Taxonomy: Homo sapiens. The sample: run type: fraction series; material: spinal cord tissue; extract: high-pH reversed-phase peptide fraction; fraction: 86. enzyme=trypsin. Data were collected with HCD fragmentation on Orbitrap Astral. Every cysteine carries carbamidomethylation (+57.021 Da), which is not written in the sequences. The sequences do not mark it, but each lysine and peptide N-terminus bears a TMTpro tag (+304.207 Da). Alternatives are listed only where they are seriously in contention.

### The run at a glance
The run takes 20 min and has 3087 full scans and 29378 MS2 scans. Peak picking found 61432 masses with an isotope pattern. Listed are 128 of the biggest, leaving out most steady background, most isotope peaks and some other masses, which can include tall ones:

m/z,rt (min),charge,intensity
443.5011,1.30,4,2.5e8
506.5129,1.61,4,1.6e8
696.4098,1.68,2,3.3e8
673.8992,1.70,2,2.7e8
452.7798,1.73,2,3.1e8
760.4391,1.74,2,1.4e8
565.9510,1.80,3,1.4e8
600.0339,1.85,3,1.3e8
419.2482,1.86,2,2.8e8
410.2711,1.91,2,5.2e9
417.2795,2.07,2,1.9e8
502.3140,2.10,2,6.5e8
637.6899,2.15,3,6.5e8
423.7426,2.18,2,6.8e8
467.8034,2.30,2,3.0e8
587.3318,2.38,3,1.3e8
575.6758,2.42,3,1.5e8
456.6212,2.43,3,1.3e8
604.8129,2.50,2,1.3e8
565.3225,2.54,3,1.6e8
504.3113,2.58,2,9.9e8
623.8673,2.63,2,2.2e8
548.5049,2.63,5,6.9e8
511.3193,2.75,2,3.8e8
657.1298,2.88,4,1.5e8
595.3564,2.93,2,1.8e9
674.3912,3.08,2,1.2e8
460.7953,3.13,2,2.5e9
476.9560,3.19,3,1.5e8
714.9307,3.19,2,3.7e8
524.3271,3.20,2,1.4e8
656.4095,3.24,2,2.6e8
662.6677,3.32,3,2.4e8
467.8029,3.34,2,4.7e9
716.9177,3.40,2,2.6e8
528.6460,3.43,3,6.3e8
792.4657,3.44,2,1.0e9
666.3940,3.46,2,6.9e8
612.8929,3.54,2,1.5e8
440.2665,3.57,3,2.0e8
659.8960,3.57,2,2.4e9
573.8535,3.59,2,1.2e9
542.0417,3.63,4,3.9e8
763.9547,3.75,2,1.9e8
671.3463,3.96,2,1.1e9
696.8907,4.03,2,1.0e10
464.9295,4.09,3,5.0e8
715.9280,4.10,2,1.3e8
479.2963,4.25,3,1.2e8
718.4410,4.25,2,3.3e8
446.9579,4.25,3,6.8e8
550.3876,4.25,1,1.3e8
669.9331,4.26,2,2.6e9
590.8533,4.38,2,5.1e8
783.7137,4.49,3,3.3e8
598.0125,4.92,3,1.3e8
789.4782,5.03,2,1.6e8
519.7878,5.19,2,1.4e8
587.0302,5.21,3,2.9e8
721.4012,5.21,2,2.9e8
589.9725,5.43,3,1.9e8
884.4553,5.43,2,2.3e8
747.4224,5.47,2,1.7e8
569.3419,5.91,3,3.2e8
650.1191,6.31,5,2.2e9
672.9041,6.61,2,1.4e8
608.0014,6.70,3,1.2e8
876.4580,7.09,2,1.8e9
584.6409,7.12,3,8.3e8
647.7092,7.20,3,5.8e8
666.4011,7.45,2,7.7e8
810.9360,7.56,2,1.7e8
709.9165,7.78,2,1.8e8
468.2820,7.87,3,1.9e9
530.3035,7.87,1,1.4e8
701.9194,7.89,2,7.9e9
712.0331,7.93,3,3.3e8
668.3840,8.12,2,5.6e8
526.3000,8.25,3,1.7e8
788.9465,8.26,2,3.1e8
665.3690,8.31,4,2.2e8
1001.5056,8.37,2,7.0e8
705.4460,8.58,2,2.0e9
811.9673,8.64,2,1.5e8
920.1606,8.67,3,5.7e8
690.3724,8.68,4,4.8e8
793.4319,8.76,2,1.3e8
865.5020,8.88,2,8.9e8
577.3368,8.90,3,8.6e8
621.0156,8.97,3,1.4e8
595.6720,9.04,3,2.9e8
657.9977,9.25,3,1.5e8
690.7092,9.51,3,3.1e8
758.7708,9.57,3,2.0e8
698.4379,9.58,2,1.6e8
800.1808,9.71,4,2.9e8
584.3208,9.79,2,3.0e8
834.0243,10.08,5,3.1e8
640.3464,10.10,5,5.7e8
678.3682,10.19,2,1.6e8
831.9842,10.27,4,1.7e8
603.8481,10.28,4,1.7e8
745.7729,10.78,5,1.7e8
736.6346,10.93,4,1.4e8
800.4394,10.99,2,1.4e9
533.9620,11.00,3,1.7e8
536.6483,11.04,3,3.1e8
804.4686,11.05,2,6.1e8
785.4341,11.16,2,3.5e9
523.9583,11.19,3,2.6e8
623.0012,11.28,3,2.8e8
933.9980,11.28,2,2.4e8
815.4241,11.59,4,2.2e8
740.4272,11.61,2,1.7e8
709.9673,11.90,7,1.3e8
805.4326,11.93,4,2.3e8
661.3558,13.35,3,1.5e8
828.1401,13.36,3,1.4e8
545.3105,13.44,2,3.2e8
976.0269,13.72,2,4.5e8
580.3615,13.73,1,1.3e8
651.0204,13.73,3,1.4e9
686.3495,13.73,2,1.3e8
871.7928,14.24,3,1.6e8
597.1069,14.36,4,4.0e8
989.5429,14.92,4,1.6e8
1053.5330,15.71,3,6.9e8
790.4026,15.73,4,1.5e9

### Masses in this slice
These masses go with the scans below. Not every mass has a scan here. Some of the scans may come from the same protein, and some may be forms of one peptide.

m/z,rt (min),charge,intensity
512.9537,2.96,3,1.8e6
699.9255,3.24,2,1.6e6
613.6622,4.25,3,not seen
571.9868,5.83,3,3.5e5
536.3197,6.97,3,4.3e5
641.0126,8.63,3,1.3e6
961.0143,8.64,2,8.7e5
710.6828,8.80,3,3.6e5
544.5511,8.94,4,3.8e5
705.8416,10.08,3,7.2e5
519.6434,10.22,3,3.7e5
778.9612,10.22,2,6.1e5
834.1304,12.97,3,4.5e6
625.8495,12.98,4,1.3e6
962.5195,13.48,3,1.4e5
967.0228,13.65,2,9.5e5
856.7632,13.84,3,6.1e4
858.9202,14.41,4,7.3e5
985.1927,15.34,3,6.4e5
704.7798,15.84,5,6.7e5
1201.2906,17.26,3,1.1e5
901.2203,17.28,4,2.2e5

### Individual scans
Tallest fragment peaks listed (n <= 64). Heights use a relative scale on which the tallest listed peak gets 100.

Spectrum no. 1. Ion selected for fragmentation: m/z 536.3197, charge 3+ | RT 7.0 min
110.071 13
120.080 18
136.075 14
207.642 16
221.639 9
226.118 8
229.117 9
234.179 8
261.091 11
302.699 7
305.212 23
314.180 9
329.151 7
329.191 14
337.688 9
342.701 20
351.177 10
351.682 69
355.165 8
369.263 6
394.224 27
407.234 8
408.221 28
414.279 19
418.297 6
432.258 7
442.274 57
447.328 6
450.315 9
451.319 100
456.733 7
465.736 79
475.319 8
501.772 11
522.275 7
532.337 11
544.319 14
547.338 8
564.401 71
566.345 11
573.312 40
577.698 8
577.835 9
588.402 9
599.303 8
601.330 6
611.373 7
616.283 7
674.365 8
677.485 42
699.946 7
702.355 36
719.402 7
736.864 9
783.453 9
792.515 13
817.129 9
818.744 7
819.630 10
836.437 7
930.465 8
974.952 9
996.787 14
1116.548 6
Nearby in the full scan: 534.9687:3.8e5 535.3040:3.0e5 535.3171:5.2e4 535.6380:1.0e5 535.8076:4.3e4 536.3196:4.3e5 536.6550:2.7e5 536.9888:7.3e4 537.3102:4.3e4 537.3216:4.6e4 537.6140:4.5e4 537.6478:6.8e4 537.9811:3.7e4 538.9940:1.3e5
Peptide candidates: {"HMEIDIIK": "near certain"}
What each peak is:
451.319,y1
465.736,b5(2+)
564.401,y2
351.682,b3(2+)
442.274,b1
677.485,y3
573.312,b2
702.355,b3
408.221,b4(2+)
305.212,intact tag
414.279,a1
792.515,y4
110.071,H immonium
261.091,ME internal
221.639,b1(2+)
229.117,ID internal
674.365,a3
930.465,b5
456.733,b5-H2O(2+)
522.275,b6(2+)

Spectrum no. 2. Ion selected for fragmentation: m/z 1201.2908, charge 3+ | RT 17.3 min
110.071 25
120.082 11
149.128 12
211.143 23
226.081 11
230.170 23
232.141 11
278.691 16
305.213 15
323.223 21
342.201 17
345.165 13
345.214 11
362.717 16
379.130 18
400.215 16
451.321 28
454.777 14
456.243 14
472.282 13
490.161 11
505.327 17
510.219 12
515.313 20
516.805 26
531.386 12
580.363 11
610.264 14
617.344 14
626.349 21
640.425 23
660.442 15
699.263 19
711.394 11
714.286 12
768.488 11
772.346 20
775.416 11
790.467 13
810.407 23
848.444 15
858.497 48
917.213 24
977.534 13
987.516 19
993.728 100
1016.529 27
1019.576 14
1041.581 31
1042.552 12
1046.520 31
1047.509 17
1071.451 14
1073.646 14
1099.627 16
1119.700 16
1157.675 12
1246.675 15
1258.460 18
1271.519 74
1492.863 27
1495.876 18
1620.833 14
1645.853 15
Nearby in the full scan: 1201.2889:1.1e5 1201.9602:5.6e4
Peptide candidates: {"LLEETQLDMNEFDNLLQPIIDTCTK": "very likely"}
What each peak is:
451.321,y1
1492.863,y10
626.349,y8(2+)
305.213,intact tag
1246.675,b8
1620.833,b11
617.344,y8-H2O(2+)
531.386,b2
120.082,F immonium

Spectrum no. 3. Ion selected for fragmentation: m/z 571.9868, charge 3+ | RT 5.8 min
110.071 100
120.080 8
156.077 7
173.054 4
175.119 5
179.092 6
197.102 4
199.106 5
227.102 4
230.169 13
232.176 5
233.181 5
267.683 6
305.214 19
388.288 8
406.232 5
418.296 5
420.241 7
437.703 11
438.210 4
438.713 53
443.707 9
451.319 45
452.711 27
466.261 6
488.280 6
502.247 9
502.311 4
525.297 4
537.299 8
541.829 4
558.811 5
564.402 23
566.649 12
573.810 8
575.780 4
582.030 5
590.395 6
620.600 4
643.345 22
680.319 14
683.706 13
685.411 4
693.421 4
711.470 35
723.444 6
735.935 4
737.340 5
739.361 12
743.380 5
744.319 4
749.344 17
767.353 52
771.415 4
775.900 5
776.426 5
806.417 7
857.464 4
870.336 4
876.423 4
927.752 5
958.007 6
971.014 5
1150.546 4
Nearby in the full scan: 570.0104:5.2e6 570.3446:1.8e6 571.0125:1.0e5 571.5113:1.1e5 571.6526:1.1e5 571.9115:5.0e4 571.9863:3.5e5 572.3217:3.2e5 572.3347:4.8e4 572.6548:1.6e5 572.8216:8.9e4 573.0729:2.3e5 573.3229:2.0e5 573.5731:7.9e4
Peptide candidates: {"DMESHVFLK": "near certain"}
What each peak is:
110.071,H immonium
767.353,b4
451.319,y1
711.470,y3
452.711,b5(2+)
564.402,y2
305.214,intact tag
749.344,b4-H2O
680.319,b3
739.361,a4
443.707,b5-H2O(2+)
502.247,b6(2+)
120.080,F immonium
420.241,b1
1150.546,b7
575.780,b7(2+)

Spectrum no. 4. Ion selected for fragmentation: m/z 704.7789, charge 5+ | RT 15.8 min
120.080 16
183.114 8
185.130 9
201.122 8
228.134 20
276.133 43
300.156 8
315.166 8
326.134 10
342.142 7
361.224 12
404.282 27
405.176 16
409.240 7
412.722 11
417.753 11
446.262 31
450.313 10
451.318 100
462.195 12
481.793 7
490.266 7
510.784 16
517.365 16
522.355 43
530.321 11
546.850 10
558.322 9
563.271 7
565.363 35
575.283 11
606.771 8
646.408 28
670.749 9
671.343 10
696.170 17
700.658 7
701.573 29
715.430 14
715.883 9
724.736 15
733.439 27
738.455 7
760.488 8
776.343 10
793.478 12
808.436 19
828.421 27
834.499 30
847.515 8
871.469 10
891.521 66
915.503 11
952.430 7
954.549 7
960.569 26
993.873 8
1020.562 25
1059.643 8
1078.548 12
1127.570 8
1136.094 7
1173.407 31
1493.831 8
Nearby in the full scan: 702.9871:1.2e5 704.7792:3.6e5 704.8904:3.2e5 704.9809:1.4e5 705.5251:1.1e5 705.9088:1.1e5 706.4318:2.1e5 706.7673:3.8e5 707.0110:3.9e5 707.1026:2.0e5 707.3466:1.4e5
Peptide candidates: unassigned

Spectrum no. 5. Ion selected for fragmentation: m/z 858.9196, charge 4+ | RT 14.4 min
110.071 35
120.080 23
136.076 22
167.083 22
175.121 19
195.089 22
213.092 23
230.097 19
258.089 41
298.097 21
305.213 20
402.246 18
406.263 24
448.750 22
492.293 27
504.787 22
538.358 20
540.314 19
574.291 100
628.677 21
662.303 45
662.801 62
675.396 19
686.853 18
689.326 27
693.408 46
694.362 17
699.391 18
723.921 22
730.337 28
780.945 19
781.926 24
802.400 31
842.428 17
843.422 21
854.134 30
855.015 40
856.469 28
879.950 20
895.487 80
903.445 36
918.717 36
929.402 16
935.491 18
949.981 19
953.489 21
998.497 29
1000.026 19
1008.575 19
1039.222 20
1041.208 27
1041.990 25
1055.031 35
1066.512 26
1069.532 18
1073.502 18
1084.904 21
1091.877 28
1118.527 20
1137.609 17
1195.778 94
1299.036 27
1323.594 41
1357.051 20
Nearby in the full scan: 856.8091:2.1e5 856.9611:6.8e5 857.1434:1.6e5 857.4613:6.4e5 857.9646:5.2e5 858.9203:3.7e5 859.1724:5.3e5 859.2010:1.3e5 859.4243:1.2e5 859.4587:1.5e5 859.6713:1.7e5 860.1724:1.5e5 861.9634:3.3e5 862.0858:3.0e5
Peptide candidates: {"TTVSMALEEYLVCHGIPCYTLDGDNIR at M+1": "near certain"}
What each peak is:
574.291,y5
895.487,b6
662.801,y11(2+) iso1
693.408,b4
662.303,y11(2+)
1323.594,y11
903.445,y8
1055.031,b16(2+)
110.071,H immonium
802.400,y7
998.497,b15(2+)
689.326,y6
1066.512,y9
406.263,b1
136.076,Y immonium
305.213,intact tag
175.121,y1
675.396,b4-H2O
1008.575,b7
402.246,y3
1137.609,b8

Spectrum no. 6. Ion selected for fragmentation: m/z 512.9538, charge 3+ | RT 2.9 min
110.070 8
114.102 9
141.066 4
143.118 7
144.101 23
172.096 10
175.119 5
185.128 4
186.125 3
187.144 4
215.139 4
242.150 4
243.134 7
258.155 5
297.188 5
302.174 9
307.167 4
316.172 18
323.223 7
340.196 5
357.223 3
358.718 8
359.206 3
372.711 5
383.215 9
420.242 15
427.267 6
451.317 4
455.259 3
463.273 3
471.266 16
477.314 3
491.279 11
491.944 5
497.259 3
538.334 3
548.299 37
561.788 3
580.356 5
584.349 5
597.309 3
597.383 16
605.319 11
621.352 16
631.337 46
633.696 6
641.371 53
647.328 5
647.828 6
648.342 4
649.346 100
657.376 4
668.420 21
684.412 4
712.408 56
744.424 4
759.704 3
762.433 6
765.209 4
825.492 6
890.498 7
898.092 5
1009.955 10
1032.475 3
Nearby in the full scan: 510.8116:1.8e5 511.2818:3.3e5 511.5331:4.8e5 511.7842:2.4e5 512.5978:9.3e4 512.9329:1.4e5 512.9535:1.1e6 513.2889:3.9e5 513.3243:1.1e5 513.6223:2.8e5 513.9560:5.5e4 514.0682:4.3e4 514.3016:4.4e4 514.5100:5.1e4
Peptide candidates: unassigned

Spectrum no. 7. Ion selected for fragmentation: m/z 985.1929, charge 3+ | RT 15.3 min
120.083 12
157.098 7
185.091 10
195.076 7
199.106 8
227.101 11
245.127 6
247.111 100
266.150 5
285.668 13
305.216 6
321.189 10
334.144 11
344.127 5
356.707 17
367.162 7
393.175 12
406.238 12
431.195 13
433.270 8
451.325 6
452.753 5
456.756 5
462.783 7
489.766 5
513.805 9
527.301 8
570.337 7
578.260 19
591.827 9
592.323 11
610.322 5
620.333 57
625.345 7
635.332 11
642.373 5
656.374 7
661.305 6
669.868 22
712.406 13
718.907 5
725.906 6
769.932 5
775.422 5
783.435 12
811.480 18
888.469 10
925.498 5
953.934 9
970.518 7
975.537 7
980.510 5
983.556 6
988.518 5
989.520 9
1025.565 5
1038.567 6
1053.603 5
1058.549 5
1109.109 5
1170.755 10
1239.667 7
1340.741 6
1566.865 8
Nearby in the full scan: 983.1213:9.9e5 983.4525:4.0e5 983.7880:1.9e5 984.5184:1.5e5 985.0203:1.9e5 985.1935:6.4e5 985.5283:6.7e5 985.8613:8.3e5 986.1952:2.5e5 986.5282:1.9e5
Peptide candidates: {"QHAAVLEEGVLNPETTVVAIFPSPM": "near certain"}
What each peak is:
247.111,y2
620.333,b9(2+)
669.868,b10(2+)
578.260,y5
811.480,b5
356.707,b4(2+)
712.406,b4
285.668,b2(2+)
431.195,y4
120.083,F immonium
783.435,b12(2+)
406.238,b5(2+)
334.144,y3
592.323,b8(2+) iso1
227.101,PE internal
321.189,b3(2+)
185.091,PS internal
591.827,b8(2+)
433.270,b1
527.301,b7(2+)
199.106,PE-CO internal
1239.667,b9
570.337,b2
157.098,GV internal
462.783,b6(2+)
245.127,FP internal
1038.567,b17-NH3(2+)
305.216,intact tag
988.518,b16-H2O(2+)
1053.603,b7

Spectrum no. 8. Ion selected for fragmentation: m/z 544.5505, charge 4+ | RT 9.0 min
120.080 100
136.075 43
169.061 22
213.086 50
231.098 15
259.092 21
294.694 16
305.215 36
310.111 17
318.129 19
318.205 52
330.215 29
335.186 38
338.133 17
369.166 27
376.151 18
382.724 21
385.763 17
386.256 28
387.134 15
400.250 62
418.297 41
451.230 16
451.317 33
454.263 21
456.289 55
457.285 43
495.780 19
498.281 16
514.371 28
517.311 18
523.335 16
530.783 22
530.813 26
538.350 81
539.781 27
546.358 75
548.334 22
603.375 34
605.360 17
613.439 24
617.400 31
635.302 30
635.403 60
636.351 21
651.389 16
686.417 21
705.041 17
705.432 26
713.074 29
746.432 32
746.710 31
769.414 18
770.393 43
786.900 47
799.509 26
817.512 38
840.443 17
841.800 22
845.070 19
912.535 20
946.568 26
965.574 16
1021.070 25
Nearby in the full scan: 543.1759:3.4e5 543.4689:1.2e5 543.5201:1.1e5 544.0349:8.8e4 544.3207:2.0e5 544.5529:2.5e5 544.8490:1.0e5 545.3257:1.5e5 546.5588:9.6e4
Peptide candidates: {"LQGTLFSTEEEPSK at M+1": "near certain"}
What each peak is:
120.080,F immonium
538.350,y2
546.358,b2
635.403,y3
318.205,y3(2+)
418.297,b1
817.512,b5
305.215,intact tag
603.375,b3
451.317,y1
746.432,y4-H2O
617.400,y3-H2O
946.568,b6-H2O
382.724,y4(2+)
686.417,b4-H2O
318.129,STE internal

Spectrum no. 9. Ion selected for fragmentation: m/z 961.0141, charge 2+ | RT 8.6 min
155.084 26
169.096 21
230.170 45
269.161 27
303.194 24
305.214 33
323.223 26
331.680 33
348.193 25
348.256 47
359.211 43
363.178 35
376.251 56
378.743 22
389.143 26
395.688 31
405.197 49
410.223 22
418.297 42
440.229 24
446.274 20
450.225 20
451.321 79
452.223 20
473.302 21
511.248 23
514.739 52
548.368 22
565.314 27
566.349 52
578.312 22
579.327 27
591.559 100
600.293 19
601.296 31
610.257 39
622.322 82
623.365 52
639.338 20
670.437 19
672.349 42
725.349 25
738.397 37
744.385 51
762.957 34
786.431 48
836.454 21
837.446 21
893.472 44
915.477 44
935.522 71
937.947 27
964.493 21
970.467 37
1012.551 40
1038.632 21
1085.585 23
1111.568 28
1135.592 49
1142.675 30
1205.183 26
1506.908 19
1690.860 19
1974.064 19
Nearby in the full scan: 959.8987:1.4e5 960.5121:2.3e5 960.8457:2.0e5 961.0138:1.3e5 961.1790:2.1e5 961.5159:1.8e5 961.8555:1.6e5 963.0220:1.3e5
Peptide candidates: {"AMDTLGIEYGDK": "near certain"}
What each peak is:
622.322,b3
451.321,y1
376.251,b1
623.365,y3
566.349,y2
1135.592,b8
786.431,y4
348.256,a1
915.477,y5
893.472,b6
305.214,intact tag
1085.585,y7
836.454,b5

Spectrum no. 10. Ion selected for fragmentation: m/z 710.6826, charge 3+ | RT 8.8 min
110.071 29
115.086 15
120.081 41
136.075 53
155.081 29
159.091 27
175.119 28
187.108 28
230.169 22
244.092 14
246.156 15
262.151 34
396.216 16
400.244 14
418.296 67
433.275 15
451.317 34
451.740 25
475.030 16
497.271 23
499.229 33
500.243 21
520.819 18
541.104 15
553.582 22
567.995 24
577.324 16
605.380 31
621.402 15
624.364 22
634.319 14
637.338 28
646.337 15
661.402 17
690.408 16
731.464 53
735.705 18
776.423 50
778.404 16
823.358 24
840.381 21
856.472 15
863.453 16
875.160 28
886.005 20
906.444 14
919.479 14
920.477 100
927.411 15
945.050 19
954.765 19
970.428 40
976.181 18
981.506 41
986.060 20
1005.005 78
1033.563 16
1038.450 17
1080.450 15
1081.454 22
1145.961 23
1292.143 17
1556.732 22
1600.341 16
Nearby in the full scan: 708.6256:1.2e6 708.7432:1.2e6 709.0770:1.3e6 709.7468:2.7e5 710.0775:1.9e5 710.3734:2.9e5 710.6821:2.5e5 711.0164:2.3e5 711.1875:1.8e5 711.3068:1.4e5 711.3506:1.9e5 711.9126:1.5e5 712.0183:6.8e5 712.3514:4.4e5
Peptide candidates: {"LWGDSGIQECFN[Deamidated]RSR": "toss-up", "LWGDSGIQECFNR[Deamidated]SR": "toss-up"}
Localization is not certain.
What each peak is for the first candidate:
920.477,b6
418.296,b1
776.423,b4
120.081,F immonium
262.151,y2
175.119,y1
159.091,W immonium
823.358,y6-NH3
840.381,y6
661.402,b3
1033.563,b7
863.453,b5
1080.450,y8-NH3
400.244,y3-H2O

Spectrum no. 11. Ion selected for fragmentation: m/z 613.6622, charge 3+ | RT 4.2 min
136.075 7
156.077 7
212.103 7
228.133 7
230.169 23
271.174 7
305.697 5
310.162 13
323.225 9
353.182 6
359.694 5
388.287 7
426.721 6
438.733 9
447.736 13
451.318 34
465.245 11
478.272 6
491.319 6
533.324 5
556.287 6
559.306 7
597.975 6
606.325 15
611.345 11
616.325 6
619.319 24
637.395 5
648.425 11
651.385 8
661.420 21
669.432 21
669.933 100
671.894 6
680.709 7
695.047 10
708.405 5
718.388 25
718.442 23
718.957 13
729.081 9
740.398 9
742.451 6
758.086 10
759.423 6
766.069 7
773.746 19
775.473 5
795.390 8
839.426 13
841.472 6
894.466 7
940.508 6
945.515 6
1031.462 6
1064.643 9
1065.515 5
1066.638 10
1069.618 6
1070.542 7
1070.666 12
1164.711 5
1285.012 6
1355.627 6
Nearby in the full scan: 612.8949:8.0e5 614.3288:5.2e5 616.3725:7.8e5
Peptide candidates: {"CPGVINPGECK": "near certain"}
What each peak is:
451.318,y1
718.388,b4
619.319,b3
447.736,y5(2+)
611.345,y2
465.245,b1
740.398,y3
438.733,y5-H2O(2+)
894.466,y5
945.515,b6

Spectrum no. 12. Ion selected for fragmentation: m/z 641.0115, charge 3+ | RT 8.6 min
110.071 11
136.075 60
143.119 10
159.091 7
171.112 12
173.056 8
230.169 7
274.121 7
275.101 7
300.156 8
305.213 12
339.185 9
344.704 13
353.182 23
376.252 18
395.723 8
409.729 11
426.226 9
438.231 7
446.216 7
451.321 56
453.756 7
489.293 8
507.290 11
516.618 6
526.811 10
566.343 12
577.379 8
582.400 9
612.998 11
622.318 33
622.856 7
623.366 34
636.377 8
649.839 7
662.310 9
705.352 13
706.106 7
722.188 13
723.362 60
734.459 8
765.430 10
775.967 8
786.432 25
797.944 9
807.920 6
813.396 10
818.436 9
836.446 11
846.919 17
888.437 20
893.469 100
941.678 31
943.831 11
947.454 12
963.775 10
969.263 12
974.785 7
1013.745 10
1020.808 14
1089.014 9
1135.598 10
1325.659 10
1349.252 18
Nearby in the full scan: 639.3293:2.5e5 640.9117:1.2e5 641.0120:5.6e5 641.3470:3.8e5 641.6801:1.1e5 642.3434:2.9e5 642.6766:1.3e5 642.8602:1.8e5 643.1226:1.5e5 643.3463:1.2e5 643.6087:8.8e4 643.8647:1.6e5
The same neutral mass as scan 9, at another charge and at about the same time. Recurring here: scan 9's b3, b5, b6, b8, y1, y2, y3 and y4.
Peptide candidates: {"AMDTLGIEYGDK": "near certain"}
What each peak is:
893.469,b6
723.362,b4
136.075,Y immonium
451.321,y1
623.366,y3
622.318,b3
786.432,y4
376.252,b1
705.352,b4-H2O
305.213,intact tag
566.343,y2
171.112,LG internal
507.290,b2
836.446,b5
1135.598,b8
818.436,b5-H2O
173.056,GD internal
300.156,GIE internal

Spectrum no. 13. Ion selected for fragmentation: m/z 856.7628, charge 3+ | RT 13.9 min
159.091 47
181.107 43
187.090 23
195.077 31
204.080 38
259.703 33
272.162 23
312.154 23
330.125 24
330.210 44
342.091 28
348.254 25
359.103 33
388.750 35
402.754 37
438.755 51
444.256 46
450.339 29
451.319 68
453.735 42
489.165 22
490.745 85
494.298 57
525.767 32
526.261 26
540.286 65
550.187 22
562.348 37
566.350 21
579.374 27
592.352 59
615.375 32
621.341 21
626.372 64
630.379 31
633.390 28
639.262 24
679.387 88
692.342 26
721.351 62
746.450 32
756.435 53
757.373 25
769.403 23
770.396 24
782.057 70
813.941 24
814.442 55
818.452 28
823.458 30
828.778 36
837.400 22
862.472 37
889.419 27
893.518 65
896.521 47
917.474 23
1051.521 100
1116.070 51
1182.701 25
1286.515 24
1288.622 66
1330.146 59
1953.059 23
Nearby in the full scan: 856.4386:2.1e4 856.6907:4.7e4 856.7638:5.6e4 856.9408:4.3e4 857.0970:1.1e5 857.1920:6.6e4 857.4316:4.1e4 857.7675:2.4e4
Peptide candidates: {"M[Oxidation]QVWDACSEALIMFDK": "very likely"}
What each peak is:
1051.521,b6
679.387,b3
451.319,y1
159.091,W immonium
615.375,b3-CH4SO
566.350,y2

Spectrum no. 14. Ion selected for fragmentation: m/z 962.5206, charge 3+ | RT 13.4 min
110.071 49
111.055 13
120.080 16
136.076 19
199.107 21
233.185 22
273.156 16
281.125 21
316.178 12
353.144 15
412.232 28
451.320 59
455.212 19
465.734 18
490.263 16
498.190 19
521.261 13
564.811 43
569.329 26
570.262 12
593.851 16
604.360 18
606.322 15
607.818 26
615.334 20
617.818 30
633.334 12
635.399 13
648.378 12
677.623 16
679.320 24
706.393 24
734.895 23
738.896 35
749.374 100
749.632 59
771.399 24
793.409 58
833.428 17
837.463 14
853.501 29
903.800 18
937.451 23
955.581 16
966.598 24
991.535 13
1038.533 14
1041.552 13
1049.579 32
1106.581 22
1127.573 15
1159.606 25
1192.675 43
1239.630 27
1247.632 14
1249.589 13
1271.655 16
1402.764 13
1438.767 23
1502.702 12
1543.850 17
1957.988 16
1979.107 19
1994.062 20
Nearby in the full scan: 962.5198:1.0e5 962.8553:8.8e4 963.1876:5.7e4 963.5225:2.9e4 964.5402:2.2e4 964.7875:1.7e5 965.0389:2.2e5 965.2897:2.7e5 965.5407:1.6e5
Peptide candidates: {"EMDIVVHTLSTYPELN[Deamidated]SSIK": "likely"}
What each peak is:
451.320,y1
793.409,b4
110.071,H immonium
1192.675,y8
564.811,b7(2+)
853.501,y5
966.598,y6
706.393,b10-H2O(2+)
1438.767,y10-H2O
615.334,b8(2+)
1994.062,y15
455.212,PELN[Deamidated] internal
136.076,Y immonium
606.322,b8-H2O(2+)
991.535,b6

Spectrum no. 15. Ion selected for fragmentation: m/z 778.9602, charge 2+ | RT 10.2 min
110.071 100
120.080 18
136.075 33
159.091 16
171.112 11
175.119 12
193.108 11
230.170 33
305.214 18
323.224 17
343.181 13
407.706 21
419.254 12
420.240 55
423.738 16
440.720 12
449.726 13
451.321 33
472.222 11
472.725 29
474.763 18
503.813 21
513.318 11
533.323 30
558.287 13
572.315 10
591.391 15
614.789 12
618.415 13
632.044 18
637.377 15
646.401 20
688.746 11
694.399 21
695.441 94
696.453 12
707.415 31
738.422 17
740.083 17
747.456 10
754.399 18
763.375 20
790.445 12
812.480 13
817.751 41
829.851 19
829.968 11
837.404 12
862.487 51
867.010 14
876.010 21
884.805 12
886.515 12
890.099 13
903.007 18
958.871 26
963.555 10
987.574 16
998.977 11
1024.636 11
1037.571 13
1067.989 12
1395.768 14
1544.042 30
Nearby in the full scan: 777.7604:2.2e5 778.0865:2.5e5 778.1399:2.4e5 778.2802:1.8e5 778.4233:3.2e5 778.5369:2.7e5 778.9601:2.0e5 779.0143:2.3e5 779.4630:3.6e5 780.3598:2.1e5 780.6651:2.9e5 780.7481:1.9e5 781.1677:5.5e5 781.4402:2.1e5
Peptide candidates: {"DIITDPFK": "near certain"}
What each peak is:
695.441,y3
420.240,b1
862.487,b5
451.321,y1
533.323,b2
646.401,b3
305.214,intact tag
120.080,F immonium
618.415,a3
747.456,b4

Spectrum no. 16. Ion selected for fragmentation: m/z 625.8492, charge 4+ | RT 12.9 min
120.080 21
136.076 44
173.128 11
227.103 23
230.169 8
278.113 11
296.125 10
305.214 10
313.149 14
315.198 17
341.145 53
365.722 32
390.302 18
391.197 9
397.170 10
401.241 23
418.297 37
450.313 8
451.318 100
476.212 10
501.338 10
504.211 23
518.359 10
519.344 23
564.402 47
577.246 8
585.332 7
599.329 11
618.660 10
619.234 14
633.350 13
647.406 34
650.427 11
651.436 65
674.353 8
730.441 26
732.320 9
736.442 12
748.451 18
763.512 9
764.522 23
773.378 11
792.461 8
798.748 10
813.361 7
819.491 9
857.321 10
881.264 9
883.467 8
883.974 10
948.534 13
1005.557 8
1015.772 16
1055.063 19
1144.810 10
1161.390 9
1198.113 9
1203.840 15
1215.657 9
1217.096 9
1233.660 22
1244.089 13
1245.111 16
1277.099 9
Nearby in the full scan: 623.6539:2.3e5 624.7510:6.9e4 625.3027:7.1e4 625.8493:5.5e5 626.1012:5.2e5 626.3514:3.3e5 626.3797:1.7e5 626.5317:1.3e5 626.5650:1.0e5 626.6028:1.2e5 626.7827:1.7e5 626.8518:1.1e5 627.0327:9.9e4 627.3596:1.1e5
Peptide candidates: {"ITQTAEGLDPENYLSIK": "near certain"}
What each peak is:
451.318,y1
651.436,y3
341.145,PEN internal
564.402,y2
136.076,Y immonium
418.297,b1
647.406,b3
730.441,b4-H2O
764.522,y4
519.344,b2
504.211,PENY internal
227.103,PE internal
1233.660,b9
390.302,a1
748.451,b4
948.534,b6
278.113,NY internal
305.214,intact tag
501.338,b2-H2O
1215.657,b9-H2O
819.491,b5
391.197,NYL internal
1005.557,b7

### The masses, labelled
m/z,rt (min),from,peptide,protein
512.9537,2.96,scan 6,unknown,-
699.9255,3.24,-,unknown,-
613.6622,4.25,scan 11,CPGVINPGECK,SUCLG1
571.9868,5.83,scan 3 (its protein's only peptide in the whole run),DMESHVFLK,MED15 (rests on one peptide)
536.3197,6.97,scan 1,HMEIDIIK,VPS26B
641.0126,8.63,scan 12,AMDTLGIEYGDK,GNAO1
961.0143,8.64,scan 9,AMDTLGIEYGDK,GNAO1
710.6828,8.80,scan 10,LWGDSGIQECFN[Deamidated]RSR (site uncertain),GNAO1
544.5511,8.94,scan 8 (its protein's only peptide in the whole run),LQGTLFSTEEEPSK at M+1,CA14 (rests on one peptide)
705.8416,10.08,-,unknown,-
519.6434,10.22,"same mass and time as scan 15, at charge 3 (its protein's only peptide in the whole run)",DIITDPFK,AS3MT (rests on one peptide)
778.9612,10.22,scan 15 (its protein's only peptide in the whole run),DIITDPFK,AS3MT (rests on one peptide)
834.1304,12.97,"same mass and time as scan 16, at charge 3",ITQTAEGLDPENYLSIK,NID2
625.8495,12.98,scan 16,ITQTAEGLDPENYLSIK,NID2
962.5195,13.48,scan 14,EMDIVVHTLSTYPELN[Deamidated]SSIK (uncertain),"VPS26B, if the peptide is right"
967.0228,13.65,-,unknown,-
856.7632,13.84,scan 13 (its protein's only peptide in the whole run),M[Oxidation]QVWDACSEALIMFDK,COQ6 (rests on one peptide)
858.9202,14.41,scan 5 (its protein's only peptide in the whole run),TTVSMALEEYLVCHGIPCYTLDGDNIR at M+1,PAPSS1 (rests on one peptide)
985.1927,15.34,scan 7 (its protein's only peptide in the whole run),QHAAVLEEGVLNPETTVVAIFPSPM,PAPSS1 (rests on one peptide)
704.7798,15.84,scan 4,unknown,-
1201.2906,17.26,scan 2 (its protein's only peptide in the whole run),LLEETQLDMNEFDNLLQPIIDTCTK,CHERP (rests on one peptide)
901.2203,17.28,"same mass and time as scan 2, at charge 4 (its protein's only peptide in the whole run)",LLEETQLDMNEFDNLLQPIIDTCTK,CHERP (rests on one peptide)

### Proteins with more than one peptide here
- Scans 5 and 7: 2 peptides of Bifunctional 3'-phosphoadenosine 5'-phosphosulfate synthase 1 (PAPSS1, O43252). These scans cover residues 66-92 and 471-495 of its 624 residues.
- Scans 9, 10 and 12: 2 peptides of Guanine nucleotide-binding protein G(o) subunit alpha (GNAO1, P09471). These scans cover residues 87-98 and 131-145 of its 354 residues.